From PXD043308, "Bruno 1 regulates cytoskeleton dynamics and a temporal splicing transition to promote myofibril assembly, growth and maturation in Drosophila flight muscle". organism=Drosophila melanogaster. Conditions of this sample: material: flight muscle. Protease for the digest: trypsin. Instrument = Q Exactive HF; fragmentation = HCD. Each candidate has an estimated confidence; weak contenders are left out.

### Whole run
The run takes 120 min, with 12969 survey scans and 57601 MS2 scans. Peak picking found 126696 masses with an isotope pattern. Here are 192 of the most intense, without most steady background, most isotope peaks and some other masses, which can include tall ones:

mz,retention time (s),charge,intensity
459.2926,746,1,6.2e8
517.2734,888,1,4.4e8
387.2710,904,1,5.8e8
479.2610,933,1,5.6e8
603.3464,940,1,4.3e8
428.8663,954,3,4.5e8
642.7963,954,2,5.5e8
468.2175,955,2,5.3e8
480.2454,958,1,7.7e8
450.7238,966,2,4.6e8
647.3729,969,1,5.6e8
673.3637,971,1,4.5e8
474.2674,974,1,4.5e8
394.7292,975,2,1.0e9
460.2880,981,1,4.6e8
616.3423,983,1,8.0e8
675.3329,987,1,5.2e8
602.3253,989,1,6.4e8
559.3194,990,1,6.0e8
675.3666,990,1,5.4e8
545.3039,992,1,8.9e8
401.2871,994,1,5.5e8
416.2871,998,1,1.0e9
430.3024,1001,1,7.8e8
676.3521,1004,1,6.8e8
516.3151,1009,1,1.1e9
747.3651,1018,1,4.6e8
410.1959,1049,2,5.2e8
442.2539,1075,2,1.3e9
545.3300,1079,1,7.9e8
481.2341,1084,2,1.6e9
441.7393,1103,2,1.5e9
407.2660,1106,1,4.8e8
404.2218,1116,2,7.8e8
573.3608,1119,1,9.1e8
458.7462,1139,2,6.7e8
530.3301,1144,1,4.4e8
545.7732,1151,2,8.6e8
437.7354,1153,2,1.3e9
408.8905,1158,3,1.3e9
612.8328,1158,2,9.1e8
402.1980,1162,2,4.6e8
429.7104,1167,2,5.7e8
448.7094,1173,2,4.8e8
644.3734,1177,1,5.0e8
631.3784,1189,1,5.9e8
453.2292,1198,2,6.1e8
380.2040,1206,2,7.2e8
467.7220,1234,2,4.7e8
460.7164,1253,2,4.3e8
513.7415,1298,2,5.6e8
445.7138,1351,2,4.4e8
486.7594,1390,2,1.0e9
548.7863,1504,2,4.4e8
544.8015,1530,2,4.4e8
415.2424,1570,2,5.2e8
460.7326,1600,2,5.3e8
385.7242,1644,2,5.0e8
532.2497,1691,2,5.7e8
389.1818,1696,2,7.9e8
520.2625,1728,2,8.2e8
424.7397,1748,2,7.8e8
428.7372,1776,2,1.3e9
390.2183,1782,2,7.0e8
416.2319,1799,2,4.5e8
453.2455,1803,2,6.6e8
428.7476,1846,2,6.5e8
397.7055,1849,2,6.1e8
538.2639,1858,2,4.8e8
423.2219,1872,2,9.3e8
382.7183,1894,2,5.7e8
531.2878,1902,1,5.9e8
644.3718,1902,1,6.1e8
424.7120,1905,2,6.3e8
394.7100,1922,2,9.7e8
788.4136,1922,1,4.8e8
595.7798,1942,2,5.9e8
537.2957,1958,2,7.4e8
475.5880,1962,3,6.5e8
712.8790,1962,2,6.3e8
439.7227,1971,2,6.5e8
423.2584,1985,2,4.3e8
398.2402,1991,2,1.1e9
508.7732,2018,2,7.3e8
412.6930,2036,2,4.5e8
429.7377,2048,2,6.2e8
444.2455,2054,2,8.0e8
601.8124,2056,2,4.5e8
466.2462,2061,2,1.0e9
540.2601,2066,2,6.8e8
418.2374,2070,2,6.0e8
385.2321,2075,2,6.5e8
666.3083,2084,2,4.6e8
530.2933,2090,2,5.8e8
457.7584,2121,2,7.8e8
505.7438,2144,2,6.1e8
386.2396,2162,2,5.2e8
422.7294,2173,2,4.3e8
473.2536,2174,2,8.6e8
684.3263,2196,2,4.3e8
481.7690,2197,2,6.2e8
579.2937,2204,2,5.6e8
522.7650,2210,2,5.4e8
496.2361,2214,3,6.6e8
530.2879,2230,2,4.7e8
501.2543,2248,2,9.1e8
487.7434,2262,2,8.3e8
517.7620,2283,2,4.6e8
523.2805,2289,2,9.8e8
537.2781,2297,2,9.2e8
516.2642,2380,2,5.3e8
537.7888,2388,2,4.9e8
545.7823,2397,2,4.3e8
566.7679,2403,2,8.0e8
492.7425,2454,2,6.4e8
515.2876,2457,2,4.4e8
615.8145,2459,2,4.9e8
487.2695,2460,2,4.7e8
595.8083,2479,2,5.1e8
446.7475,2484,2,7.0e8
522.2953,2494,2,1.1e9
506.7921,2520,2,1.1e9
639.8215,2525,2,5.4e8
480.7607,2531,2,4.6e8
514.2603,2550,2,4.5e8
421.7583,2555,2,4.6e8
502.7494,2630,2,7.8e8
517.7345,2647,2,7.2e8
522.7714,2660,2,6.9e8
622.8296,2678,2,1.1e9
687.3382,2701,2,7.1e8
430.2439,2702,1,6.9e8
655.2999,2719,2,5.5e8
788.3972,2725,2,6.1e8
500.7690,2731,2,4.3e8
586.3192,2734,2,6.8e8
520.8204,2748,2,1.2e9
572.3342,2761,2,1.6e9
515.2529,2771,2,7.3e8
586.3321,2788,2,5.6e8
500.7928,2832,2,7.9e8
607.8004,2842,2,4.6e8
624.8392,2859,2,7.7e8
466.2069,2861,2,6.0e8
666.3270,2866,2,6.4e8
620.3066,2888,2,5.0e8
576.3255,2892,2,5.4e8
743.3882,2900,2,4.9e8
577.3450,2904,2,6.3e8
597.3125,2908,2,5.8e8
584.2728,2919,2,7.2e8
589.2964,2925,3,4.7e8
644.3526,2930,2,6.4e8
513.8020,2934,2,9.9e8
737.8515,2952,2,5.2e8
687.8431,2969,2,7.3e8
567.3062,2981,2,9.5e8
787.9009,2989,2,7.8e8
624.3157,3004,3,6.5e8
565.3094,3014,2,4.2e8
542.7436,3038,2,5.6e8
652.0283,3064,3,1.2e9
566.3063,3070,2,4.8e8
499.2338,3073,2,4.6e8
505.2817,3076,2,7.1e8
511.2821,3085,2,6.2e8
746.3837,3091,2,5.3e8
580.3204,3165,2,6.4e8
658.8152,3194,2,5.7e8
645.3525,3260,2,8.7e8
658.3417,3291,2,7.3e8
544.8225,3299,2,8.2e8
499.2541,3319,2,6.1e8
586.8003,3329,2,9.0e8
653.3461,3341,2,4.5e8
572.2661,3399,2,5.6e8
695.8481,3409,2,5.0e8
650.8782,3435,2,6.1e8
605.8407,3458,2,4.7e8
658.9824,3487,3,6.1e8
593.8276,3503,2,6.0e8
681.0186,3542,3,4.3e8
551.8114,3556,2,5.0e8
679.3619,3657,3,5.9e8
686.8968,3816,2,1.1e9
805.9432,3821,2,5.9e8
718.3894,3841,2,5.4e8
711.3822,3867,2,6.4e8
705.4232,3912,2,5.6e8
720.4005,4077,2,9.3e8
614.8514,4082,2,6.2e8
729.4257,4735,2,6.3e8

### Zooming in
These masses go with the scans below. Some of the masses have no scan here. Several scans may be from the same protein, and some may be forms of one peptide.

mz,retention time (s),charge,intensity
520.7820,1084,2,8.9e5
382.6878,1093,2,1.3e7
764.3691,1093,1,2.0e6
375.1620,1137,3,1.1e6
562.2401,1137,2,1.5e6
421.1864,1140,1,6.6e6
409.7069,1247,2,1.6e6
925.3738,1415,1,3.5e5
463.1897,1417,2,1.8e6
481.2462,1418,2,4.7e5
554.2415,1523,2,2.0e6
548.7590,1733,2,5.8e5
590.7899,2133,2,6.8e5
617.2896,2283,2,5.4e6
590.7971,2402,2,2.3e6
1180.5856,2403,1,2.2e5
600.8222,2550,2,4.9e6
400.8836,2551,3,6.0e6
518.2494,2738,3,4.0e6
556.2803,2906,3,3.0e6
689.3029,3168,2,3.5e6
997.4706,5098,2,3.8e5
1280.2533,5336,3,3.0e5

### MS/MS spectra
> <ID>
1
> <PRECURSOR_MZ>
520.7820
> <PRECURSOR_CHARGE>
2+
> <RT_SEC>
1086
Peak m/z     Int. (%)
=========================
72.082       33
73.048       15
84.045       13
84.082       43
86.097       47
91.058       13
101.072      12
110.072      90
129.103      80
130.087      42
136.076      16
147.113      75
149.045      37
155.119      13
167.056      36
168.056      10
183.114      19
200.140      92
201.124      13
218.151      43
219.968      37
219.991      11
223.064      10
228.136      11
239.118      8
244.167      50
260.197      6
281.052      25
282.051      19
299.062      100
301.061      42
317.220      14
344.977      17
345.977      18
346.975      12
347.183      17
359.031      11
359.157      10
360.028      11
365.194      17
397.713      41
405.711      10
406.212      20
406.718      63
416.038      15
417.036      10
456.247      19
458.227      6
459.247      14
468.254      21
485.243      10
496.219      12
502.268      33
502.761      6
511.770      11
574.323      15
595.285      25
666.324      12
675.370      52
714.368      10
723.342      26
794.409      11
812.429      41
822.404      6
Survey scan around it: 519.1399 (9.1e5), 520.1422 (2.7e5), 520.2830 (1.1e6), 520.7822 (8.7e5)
Putative peptide: NLHTEQVAK selected as M+1
Assignment confidence: secure, 99%
Source protein: Protein nervous wreck (nwk, X2JAU8)
Peak assignments: 72.08: Imm-V, 84.05: Imm-E-H2O, 84.08: Imm-K-NH3, 86.10: Imm-L/I, 101.07: Imm-Q, 110.07: Imm-H, 129.10: y1-H2O+, 130.09: y1-NH3+, 147.11: y1+, 200.14: a2+, 201.12: y2-NH3+, 218.15: y2+, 228.14: b2+, 317.22: y3+, 347.18: b3-H2O+, 359.16: TEQ internal, 365.19: b3+, 397.71: y7-H2O++, 406.72: y7++, 458.23: TEQV internal, 496.22: HTEQ internal, 511.77: precursor-NH3++, 574.32: y5+, 595.29: b5+, 675.37: y6+, 723.34: b6+, 812.43: y7+

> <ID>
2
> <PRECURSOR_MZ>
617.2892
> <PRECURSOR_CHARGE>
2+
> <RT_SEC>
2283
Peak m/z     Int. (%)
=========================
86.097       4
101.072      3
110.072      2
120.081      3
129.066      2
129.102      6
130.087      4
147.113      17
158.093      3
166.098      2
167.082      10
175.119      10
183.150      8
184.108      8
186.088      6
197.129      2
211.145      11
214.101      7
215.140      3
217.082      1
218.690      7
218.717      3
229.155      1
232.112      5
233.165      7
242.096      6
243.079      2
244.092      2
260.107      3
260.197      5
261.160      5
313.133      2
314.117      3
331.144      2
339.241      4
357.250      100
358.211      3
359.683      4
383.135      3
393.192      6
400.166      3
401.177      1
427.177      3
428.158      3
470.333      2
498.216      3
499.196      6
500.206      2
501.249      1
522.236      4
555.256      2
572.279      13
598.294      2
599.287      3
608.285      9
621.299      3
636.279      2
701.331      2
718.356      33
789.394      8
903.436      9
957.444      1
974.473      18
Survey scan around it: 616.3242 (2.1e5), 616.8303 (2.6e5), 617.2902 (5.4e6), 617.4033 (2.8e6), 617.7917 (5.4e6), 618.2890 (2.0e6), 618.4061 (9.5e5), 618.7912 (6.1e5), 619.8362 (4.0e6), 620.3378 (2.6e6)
Putative peptide: QMANAPVESMR
Assignment confidence: secure, 99%
Source protein: BcDNA.GH02220 (OXA1L, Q9Y171)
Peak assignments: 101.07: a1+, 158.09: y1-NH3+, 175.12: y1+, 232.11: a2+, 242.10: b2-H2O+, 243.08: b2-NH3+, 260.11: b2+, 313.13: b3-H2O+, 314.12: b3-NH3+, 331.14: b3+, 359.68: y6++, 393.19: y3+, 427.18: b4-H2O+, 428.16: b4-NH3+, 498.22: b5-H2O+, 499.20: b5-NH3+, 522.24: y4+, 608.29: precursor-H2O++, 621.30: y5+, 701.33: y6-NH3+, 718.36: y6+, 789.39: y7+, 903.44: y8+, 957.44: y9-NH3+, 974.47: y9+

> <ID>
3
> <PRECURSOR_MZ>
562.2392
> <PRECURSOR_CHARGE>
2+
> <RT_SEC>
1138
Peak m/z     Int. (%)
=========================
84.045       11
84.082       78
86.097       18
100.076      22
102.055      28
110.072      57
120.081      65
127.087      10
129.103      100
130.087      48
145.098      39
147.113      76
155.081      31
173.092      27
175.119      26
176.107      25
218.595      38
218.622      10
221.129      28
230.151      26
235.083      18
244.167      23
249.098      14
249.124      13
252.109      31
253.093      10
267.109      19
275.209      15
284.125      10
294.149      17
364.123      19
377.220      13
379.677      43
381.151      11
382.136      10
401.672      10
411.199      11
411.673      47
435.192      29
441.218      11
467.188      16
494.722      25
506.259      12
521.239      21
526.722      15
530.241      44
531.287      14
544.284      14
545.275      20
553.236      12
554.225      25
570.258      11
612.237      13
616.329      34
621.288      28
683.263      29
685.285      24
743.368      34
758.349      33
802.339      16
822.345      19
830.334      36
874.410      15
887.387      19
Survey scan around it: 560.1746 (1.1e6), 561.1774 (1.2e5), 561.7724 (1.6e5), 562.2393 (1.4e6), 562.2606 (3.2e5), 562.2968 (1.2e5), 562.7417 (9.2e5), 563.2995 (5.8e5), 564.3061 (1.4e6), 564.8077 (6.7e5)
Putative peptide: ATEHDEFM(+15.99)K
Assignment confidence: secure, 99%
Source protein: Small ribosomal subunit protein uS9m (mRpS9, Q8SXF0)
Peak assignments: 84.05: Imm-E-H2O, 84.08: Imm-K-NH3, 102.06: Imm-E, 110.07: Imm-H, 120.08: Imm-F, 129.10: y1-H2O+, 130.09: y1-NH3+, 145.10: a2+, 147.11: y1+, 155.08: b2-H2O+, 173.09: b2+, 230.15: y2-CH4SO+, 284.13: b3-H2O+, 294.15: y2+, 364.12: EHD-H2O internal, 377.22: y3-CH4SO+, 379.68: y6-CH4SO++, 382.14: EHD internal, 411.67: y6++, 441.22: y3+, 467.19: y7-H2O++, 494.72: y8-CH4SO++, 506.26: y4-CH4SO+, 526.72: y8++, 530.24: precursor-CH4SO++, 553.24: precursor-H2O++, 554.23: b5+, 570.26: y4+, 621.29: y5-CH4SO+, 683.26: b6+, 685.29: y5+, 758.35: y6-CH4SO+, 802.34: a7+, 822.35: y6+, 830.33: b7+, 887.39: y7-CH4SO+

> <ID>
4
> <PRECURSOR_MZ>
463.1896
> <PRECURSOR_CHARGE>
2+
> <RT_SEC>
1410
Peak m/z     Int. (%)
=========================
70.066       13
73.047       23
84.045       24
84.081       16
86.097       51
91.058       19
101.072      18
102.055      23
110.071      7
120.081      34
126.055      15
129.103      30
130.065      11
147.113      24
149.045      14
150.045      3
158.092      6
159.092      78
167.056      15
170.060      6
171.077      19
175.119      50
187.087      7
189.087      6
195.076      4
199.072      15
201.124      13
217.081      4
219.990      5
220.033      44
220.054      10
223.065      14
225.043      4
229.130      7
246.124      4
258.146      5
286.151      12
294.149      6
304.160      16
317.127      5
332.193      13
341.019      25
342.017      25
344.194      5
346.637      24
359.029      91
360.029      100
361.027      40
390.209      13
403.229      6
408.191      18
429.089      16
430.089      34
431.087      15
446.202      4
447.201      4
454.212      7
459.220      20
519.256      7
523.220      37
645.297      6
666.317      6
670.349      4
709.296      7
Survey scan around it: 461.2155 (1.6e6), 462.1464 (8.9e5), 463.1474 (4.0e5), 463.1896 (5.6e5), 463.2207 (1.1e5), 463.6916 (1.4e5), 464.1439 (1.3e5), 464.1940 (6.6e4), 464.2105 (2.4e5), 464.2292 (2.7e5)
Putative peptide: ESWDNM(+15.99)K
Assignment confidence: secure, 99%
Source protein: BcDNA.GH02220 (OXA1L, Q9Y171)
Peak assignments: 84.05: Imm-E-H2O, 84.08: Imm-K-NH3, 102.06: a1+, 129.10: y1-H2O+, 147.11: y1+, 159.09: Imm-W, 189.09: a2+, 199.07: b2-H2O+, 217.08: b2+, 294.15: y2+, 344.19: y3-CH4SO+, 346.64: y5-NH3++, 408.19: y3+, 459.22: y4-CH4SO+, 523.22: y4+, 645.30: y5-CH4SO+, 709.30: y5+

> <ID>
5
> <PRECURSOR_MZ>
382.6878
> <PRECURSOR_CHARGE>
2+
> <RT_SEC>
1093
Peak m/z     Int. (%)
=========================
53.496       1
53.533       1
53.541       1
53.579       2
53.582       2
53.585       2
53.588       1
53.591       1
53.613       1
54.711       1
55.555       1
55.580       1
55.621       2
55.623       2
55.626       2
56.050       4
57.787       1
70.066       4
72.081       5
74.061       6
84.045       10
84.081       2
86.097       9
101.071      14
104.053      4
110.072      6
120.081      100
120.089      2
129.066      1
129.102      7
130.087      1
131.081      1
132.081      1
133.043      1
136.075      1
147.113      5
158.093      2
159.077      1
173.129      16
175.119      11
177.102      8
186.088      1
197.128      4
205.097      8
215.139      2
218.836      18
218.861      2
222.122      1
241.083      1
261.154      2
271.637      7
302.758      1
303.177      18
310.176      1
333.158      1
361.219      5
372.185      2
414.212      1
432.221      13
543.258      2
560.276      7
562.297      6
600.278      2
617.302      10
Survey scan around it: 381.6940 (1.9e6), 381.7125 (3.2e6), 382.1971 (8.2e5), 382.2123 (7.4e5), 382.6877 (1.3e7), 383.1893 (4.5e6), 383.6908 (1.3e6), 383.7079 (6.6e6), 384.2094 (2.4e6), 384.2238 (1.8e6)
Putative peptide: FGQEGAR
Assignment confidence: secure, 99%
Source protein: Small ribosomal subunit protein uS9m (mRpS9, Q8SXF0)
Peak assignments: 84.05: Imm-E-H2O, 101.07: Imm-Q, 120.08: Imm-F, 129.07: GA internal, 158.09: y1-NH3+, 175.12: y1+, 177.10: a2+, 186.09: GQ internal, 205.10: b2+, 271.64: y5-H2O++, 303.18: y3+, 333.16: b3+, 414.21: y4-H2O+, 432.22: y4+, 543.26: y5-NH3+, 560.28: y5+, 600.28: y6-NH3+, 617.30: y6+

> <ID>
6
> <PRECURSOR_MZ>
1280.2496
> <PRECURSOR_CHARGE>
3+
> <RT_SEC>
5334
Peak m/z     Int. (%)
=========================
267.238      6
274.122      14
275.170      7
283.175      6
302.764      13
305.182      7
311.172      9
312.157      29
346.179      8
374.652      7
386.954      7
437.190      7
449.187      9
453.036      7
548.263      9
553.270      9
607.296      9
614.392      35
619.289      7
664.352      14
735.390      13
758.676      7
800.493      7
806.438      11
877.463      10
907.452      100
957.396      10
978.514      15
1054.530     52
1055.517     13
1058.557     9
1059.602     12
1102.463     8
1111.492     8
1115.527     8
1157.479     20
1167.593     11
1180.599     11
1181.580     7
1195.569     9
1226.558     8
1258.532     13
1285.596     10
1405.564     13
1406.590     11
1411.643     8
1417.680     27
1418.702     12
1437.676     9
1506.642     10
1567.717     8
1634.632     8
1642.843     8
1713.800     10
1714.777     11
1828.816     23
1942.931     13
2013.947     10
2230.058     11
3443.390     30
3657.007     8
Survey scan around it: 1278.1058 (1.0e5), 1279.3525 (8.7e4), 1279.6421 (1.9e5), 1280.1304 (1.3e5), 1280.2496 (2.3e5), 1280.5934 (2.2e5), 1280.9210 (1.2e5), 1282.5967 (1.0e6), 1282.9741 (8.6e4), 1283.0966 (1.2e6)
Putative peptide: HLANMM(+15.99)GADAETFTQEDIDEAISYLFPSGLYDQK selected as M+2
Assignment confidence: uncertain, 45%
Lower-ranked matches: HLANM(+15.99)MGADAETFTQEDIDEAISYLFPSGLYDQK selected as M+2 (uncertain, 40%); none of these (outside chance, 15%)
Positional isomers that this scan does not fully resolve.
Source protein: Small ribosomal subunit protein uS9m (mRpS9, Q8SXF0)
Peak assignments (first sequence): 275.17: y2+, 553.27: y4+, 907.45: y8+, 957.40: b9+, 1054.53: y9+, 1157.48: b11+, 1167.59: y10+, 1258.53: b12+, 1405.56: b13+, 1417.68: y12+, 1506.64: b14+

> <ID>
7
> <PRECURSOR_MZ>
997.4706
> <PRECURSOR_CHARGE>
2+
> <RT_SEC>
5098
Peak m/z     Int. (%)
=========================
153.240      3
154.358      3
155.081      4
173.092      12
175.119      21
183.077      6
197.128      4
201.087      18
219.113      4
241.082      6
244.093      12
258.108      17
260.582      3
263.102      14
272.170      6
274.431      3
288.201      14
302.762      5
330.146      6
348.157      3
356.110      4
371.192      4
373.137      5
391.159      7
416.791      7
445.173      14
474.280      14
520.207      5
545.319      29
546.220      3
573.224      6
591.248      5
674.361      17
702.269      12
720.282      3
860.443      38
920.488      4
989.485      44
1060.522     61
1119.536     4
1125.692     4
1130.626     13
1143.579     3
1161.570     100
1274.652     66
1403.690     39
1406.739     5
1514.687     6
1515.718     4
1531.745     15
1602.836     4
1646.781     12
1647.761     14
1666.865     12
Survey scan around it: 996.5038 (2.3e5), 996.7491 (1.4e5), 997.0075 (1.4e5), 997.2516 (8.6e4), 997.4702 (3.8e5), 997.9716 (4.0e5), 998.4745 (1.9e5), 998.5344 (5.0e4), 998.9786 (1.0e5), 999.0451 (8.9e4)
Putative peptide: EAFDQELTAEWEAWLR
Assignment confidence: secure, 99%
Source protein: LD39232p2 (Dmel\CG43346, M9NEW0)
Peak assignments: 173.09: a2+, 175.12: y1+, 183.08: b2-H2O+, 201.09: b2+, 219.11: AF internal, 244.09: DQ internal, 258.11: QE internal, 263.10: FD internal, 288.20: y2+, 330.15: b3-H2O+, 348.16: b3+, 371.19: QEL internal, 373.14: DQE internal, 391.16: FDQ internal, 445.17: b4-H2O+, 474.28: y3+, 520.21: FDQE internal, 545.32: y4+, 674.36: y5+, 702.27: b6-H2O+, 720.28: b6+, 860.44: y6+, 989.49: y7+, 1060.52: y8+, 1161.57: y9+, 1274.65: y10+, 1403.69: y11+, 1531.75: y12+, 1646.78: y13+

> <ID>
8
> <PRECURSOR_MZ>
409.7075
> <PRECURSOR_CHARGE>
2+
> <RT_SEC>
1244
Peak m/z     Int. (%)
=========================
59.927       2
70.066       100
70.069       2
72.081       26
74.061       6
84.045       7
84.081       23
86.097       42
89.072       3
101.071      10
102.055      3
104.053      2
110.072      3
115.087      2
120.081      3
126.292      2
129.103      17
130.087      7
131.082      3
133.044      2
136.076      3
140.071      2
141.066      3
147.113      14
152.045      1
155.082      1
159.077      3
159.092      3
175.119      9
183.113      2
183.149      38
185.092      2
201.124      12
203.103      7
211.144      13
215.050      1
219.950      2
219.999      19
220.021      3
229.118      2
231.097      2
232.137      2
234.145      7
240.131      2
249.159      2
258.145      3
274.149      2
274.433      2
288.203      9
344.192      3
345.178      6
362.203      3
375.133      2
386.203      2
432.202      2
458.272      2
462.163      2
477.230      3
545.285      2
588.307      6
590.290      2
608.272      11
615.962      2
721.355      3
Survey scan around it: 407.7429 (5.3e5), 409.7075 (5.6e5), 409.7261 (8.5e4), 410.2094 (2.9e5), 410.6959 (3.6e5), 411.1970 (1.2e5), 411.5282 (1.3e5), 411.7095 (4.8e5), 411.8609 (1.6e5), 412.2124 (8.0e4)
Putative peptide: PLMDQSK
Assignment confidence: secure, 99%
Source protein: Small ribosomal subunit protein uS9m (mRpS9, Q8SXF0)
Peak assignments: 70.07: Imm-P, 84.05: Imm-Q-NH3, 84.08: Imm-K-NH3, 86.10: Imm-L/I, 101.07: Imm-Q, 104.05: Imm-M, 129.10: y1-H2O+, 130.09: y1-NH3+, 147.11: y1+, 183.15: a2+, 211.14: b2+, 234.15: y2+, 344.19: y3-H2O+, 345.18: y3-NH3+, 362.20: y3+, 375.13: MDQ internal, 462.16: MDQS internal, 477.23: y4+, 608.27: y5+, 721.36: y6+

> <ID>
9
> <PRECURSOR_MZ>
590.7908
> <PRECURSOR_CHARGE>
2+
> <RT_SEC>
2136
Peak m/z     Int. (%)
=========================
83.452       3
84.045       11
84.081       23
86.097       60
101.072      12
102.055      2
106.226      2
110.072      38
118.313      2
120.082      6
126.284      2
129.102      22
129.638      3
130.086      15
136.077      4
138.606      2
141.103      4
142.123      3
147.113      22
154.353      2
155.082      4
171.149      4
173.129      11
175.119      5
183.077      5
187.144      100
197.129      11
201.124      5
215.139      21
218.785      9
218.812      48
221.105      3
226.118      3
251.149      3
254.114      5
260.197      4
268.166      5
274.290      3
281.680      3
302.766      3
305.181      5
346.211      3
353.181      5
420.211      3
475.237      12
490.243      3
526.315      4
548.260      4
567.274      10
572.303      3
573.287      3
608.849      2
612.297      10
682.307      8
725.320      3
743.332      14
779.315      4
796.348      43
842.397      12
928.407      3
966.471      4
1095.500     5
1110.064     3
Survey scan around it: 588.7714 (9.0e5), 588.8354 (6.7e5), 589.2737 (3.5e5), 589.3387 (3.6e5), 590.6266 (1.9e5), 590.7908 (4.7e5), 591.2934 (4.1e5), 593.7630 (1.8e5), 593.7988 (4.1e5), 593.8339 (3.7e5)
Putative peptide: no confident match

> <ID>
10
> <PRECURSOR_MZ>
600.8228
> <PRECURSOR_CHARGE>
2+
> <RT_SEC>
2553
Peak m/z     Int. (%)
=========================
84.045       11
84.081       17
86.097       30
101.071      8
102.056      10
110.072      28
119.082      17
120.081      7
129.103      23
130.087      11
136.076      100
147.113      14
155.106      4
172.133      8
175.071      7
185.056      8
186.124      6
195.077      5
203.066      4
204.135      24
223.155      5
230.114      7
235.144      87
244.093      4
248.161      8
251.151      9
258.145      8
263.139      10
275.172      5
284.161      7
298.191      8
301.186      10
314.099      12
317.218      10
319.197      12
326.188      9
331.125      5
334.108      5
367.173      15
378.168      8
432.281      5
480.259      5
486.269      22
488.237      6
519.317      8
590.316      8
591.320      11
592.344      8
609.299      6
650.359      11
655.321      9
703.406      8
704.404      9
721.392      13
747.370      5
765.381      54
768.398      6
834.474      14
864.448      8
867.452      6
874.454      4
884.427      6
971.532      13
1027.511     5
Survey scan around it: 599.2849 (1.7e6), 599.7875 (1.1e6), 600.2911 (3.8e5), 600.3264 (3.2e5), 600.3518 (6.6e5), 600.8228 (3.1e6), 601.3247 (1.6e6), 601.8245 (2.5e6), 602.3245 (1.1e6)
Putative peptide: TQHLEFQIGK
Assignment confidence: secure, 99%
Source protein: Small ribosomal subunit protein uS9m (mRpS9, Q8SXF0)
Peak assignments: 84.05: Imm-E-H2O, 84.08: Imm-K-NH3, 86.10: Imm-L/I, 101.07: Imm-Q, 102.06: Imm-E, 110.07: Imm-H, 120.08: Imm-F, 129.10: y1-H2O+, 130.09: y1-NH3+, 147.11: y1+, 186.12: y2-H2O+, 204.14: y2+, 230.11: b2+, 317.22: y3+, 367.17: b3+, 480.26: b4+, 486.27: y8++, 592.34: y5+, 609.30: b5+, 721.39: y6+, 834.47: y7+, 884.43: b7+, 971.53: y8+

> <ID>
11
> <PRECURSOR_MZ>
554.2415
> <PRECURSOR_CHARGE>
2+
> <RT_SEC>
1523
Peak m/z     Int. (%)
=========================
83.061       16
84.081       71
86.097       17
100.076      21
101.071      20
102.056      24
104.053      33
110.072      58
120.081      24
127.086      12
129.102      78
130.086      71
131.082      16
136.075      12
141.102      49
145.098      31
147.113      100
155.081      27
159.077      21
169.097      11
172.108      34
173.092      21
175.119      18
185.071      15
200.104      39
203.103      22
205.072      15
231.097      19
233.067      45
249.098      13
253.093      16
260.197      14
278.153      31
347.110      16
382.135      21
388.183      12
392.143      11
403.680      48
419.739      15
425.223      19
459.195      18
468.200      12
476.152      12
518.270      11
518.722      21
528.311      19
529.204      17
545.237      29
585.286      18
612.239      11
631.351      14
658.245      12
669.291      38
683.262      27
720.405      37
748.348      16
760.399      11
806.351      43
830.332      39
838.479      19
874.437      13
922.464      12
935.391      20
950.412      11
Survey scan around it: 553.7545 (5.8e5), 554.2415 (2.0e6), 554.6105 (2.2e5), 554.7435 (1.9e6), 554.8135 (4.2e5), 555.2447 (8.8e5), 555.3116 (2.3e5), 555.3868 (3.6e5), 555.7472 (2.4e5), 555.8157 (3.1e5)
Compared with scan 3, this peptide measures about 16.00 Da lighter. Shared peaks include that scan's b2+, b6+, b7+ and y1+. Moved by the same mass, divided by the ion's charge: scan 3's y2+ to 278.15, y3+ to 425.22, y5+ to 669.29, y6+ to 806.35, y6++ to 403.68.
Putative peptide: ATEHDEFMK
Assignment confidence: secure, 99%
Source protein: Small ribosomal subunit protein uS9m (mRpS9, Q8SXF0)
Peak assignments: 84.08: Imm-K-NH3, 102.06: Imm-E, 104.05: Imm-M, 110.07: Imm-H, 120.08: Imm-F, 129.10: y1-H2O+, 130.09: y1-NH3+, 145.10: a2+, 147.11: y1+, 155.08: b2-H2O+, 173.09: b2+, 203.10: TE-CO internal, 231.10: TE internal, 253.09: HD internal, 278.15: y2+, 382.14: EHD internal, 392.14: DEF internal, 403.68: y6++, 425.22: y3+, 459.20: y7-H2O++, 468.20: y7++, 518.72: y8++, 529.20: HDEF internal, 545.24: precursor-H2O++, 669.29: y5+, 683.26: b6+, 806.35: y6+, 830.33: b7+, 935.39: y7+

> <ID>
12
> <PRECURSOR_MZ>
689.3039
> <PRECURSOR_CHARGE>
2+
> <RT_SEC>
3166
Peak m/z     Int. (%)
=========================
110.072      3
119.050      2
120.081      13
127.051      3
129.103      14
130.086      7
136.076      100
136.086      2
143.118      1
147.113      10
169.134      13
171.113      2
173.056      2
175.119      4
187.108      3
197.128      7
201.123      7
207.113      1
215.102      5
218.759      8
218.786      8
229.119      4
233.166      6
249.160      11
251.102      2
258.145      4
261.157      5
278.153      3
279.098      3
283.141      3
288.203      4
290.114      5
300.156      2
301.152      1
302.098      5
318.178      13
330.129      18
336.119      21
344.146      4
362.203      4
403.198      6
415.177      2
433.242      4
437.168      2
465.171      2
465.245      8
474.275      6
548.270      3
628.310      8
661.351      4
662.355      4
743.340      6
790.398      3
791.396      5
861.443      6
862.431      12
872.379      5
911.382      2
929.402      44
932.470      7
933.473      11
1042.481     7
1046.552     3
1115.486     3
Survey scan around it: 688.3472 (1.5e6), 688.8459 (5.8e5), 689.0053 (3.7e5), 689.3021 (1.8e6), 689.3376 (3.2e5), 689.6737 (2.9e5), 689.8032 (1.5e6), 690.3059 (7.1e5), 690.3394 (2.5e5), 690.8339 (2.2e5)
Putative peptide: GDYIGEDYFGNK
Assignment confidence: secure, 99%
Source protein: LD39232p2 (Dmel\CG43346, M9NEW0)
Peak assignments: 120.08: Imm-F, 129.10: y1-H2O+, 130.09: y1-NH3+, 136.08: Imm-Y, 143.12: IG-CO internal, 147.11: y1+, 171.11: IG internal, 173.06: b2+, 251.10: DY-CO internal, 261.16: y2+, 279.10: DY internal, 300.16: IGE internal, 301.15: y3-NH3+, 302.10: GED internal, 318.18: y3+, 336.12: b3+, 465.25: y4+, 628.31: y5+, 743.34: y6+, 872.38: y7+, 911.38: y8-H2O+, 929.40: y8+, 1042.48: y9+
Probable second peptide in the scan: VDDLAAELDASQK/2 at m/z 687.84, with 215.10: b2+, 330.13: b3+, 362.20: y3+, 433.24: y4+, 548.27: y5+, 661.35: y6+, 790.40: y7+, 932.47: y9+

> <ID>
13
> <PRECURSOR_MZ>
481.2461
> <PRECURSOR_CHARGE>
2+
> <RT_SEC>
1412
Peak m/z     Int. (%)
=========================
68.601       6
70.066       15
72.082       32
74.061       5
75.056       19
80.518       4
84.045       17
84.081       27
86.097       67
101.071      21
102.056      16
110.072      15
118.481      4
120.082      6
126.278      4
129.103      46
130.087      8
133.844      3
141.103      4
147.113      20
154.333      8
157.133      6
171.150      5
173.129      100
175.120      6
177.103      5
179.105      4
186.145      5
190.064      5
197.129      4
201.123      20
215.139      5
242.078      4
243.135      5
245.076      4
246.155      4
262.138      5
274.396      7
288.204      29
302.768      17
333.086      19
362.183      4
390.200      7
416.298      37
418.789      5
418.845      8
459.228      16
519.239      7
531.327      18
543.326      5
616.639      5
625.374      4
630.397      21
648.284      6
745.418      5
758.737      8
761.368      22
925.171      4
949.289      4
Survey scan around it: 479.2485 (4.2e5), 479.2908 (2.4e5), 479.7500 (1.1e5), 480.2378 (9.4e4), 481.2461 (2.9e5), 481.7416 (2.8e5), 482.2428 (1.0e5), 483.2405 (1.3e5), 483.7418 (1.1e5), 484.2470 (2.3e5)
Putative peptide: TVLEENEK
Assignment confidence: secure, 99%
Source protein: Protein nervous wreck (nwk, X2JAU8)
Peak assignments: 72.08: Imm-V, 74.06: a1+, 84.05: Imm-E-H2O, 84.08: Imm-K-NH3, 86.10: Imm-L/I, 102.06: Imm-E, 129.10: y1-H2O+, 130.09: y1-NH3+, 147.11: y1+, 173.13: a2+, 201.12: b2+, 390.20: y3+, 519.24: y4+, 648.28: y5+, 761.37: y6+

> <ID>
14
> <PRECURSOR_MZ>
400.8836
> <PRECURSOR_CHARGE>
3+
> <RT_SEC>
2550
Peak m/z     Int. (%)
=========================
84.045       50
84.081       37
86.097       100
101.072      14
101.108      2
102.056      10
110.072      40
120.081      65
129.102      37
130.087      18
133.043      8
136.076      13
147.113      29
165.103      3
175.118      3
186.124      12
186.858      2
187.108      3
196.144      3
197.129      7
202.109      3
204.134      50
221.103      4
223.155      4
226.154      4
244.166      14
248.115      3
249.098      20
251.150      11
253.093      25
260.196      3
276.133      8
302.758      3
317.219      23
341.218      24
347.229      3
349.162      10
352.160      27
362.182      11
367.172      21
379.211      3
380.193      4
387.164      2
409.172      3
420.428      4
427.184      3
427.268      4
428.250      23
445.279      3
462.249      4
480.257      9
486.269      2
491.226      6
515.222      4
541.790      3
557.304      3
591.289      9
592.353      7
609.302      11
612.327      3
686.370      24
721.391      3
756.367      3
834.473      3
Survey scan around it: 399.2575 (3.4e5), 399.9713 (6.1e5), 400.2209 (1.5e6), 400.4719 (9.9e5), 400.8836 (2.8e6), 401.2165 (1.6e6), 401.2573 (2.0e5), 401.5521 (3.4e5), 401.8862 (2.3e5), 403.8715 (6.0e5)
The same neutral mass as scan 10, in a different charge state and at about the same time. The peaks in common include scan 10's b5+, y1+, y2+, y3+, y5+, y6+, y7+ and y8++.
Putative peptide: TQHLEFQIGK
Assignment confidence: secure, 99%
Source protein: Small ribosomal subunit protein uS9m (mRpS9, Q8SXF0)
Peak assignments: 84.05: Imm-E-H2O, 84.08: Imm-K-NH3, 86.10: Imm-L/I, 101.07: Imm-Q, 101.11: Imm-K, 102.06: Imm-E, 110.07: Imm-H, 120.08: Imm-F, 129.10: y1-H2O+, 130.09: y1-NH3+, 147.11: y1+, 186.12: y2-H2O+, 187.11: y2-NH3+, 204.13: y2+, 223.16: HL-CO internal, 251.15: HL internal, 276.13: FQ internal, 317.22: y3+, 349.16: b3-H2O+, 362.18: HLE-H2O internal, 367.17: b3+, 379.21: QHL internal, 380.19: HLE internal, 427.27: y4-H2O+, 428.25: y4-NH3+, 445.28: y4+, 462.25: b4-H2O+, 480.26: b4+, 486.27: y8++, 541.79: y9-NH3++, 591.29: b5-H2O+, 592.35: y5+, 609.30: b5+, 721.39: y6+, 756.37: b6+, 834.47: y7+

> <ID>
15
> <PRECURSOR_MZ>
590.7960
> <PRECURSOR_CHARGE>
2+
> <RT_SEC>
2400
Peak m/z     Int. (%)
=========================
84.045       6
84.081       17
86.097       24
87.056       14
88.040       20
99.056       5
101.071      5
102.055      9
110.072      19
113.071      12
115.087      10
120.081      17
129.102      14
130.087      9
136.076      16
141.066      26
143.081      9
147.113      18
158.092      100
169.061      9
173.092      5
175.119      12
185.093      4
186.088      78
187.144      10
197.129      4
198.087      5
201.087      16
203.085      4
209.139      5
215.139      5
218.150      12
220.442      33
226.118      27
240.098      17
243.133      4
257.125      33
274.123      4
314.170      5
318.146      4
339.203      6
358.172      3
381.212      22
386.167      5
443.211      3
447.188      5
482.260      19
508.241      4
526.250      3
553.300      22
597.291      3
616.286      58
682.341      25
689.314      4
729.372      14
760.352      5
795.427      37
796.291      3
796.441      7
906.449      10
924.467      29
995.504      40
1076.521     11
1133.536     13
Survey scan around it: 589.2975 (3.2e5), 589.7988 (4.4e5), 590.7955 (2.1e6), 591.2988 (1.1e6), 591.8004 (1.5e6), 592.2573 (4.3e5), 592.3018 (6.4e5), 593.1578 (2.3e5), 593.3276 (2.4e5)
Putative peptide: NAAELEATYAK
Assignment confidence: secure, 99%
Source protein: LD39232p2 (Dmel\CG43346, M9NEW0)
Peak assignments: 84.05: Imm-E-H2O, 84.08: Imm-K-NH3, 86.10: Imm-L/I, 87.06: a1+, 102.06: Imm-E, 115.09: AA-CO internal, 129.10: y1-H2O+, 130.09: y1-NH3+, 136.08: Imm-Y, 143.08: AA internal, 147.11: y1+, 158.09: a2+, 169.06: b2-NH3+, 173.09: AT internal, 186.09: b2+, 201.09: AE internal, 215.14: EL-CO internal, 218.15: y2+, 240.10: b3-NH3+, 243.13: EL internal, 257.13: b3+, 314.17: AEL internal, 358.17: a4+, 381.21: y3+, 386.17: b4+, 443.21: AELE internal, 482.26: y4+, 553.30: y5+, 682.34: y6+, 795.43: y7+, 906.45: y8-H2O+, 924.47: y8+, 995.50: y9+

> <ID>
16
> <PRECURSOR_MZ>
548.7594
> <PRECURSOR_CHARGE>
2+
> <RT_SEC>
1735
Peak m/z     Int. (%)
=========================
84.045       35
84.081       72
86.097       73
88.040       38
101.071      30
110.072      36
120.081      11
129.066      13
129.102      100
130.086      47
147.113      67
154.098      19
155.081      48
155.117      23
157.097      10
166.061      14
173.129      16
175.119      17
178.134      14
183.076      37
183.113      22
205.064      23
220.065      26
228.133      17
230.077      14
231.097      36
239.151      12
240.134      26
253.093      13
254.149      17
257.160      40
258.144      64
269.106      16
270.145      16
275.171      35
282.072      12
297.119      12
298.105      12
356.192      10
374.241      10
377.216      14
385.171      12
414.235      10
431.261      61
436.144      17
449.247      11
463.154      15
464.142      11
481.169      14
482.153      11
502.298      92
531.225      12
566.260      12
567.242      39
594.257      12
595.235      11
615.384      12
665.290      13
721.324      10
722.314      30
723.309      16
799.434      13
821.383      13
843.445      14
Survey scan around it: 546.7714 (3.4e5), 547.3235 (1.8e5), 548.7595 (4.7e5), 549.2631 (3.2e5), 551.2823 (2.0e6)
Putative peptide: LSAANM(+15.99)NTMK
Assignment confidence: uncertain, 40%
Lower-ranked matches: LSAANMNTM(+15.99)K (outside chance, 15%); none of these (uncertain, 45%)
Positional isomers that this scan does not fully resolve.
Source protein: BcDNA.GH02220 (OXA1L, Q9Y171), if the peptide is right
Peak assignments (first sequence): 84.08: Imm-K-NH3, 86.10: Imm-L/I, 129.10: y1-H2O+, 130.09: y1-NH3+, 147.11: y1+, 173.13: a2+, 183.11: b2-H2O+, 254.15: b3-H2O+

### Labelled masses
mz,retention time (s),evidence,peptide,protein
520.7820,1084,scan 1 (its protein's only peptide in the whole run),NLHTEQVAK selected as M+1,nwk (rests on one peptide)
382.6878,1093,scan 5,FGQEGAR,mRpS9
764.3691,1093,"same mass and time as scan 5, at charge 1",FGQEGAR,mRpS9
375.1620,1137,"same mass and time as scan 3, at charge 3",ATEHDEFM(+15.99)K,mRpS9
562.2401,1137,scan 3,ATEHDEFM(+15.99)K,mRpS9
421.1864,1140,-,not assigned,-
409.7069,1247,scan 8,PLMDQSK,mRpS9
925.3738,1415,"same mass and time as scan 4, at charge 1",ESWDNM(+15.99)K,OXA1L
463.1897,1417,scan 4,ESWDNM(+15.99)K,OXA1L
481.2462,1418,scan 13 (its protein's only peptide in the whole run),TVLEENEK,nwk (rests on one peptide)
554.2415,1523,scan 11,ATEHDEFMK,mRpS9
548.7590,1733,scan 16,LSAANM(+15.99)NTMK (only a guess),"OXA1L, if the peptide is right"
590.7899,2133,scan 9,not assigned,-
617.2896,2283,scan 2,QMANAPVESMR,OXA1L
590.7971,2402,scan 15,NAAELEATYAK,LD39232p2 (M9NEW0)
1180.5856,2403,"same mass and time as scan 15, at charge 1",NAAELEATYAK,LD39232p2 (M9NEW0)
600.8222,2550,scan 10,TQHLEFQIGK,mRpS9
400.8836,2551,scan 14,TQHLEFQIGK,mRpS9
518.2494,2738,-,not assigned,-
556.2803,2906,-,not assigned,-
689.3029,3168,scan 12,GDYIGEDYFGNK,LD39232p2 (M9NEW0)
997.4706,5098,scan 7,EAFDQELTAEWEAWLR,LD39232p2 (M9NEW0)
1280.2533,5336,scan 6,HLANMM(+15.99)GADAETFTQEDIDEAISYLFPSGLYDQK selected as M+2 (site uncertain),mRpS9

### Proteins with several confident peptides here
- Scans 1 and 13: 2 peptides of Protein nervous wreck (nwk, X2JAU8). These scans cover residues 16-24 and 92-99 of its 1075 residues.
- Scans 2 and 4: 2 peptides of BcDNA.GH02220 (OXA1L, Q9Y171). These scans cover residues 248-258 and 380-386 of its 441 residues. Scan 16 may belong here too.
- Scans 3, 5, 6, 8, 10, 11 and 14: 5 peptides of Small ribosomal subunit protein uS9m (mRpS9, Q8SXF0). These scans cover residues 66-84, 86-119, 246-252 and 381-387 of its 395 residues.
- Scans 7, 12 and 15: 3 peptides of LD39232p2 (Dmel\CG43346, M9NEW0). These scans cover residues 28-39, 64-79 and 104-114 of its 150 residues.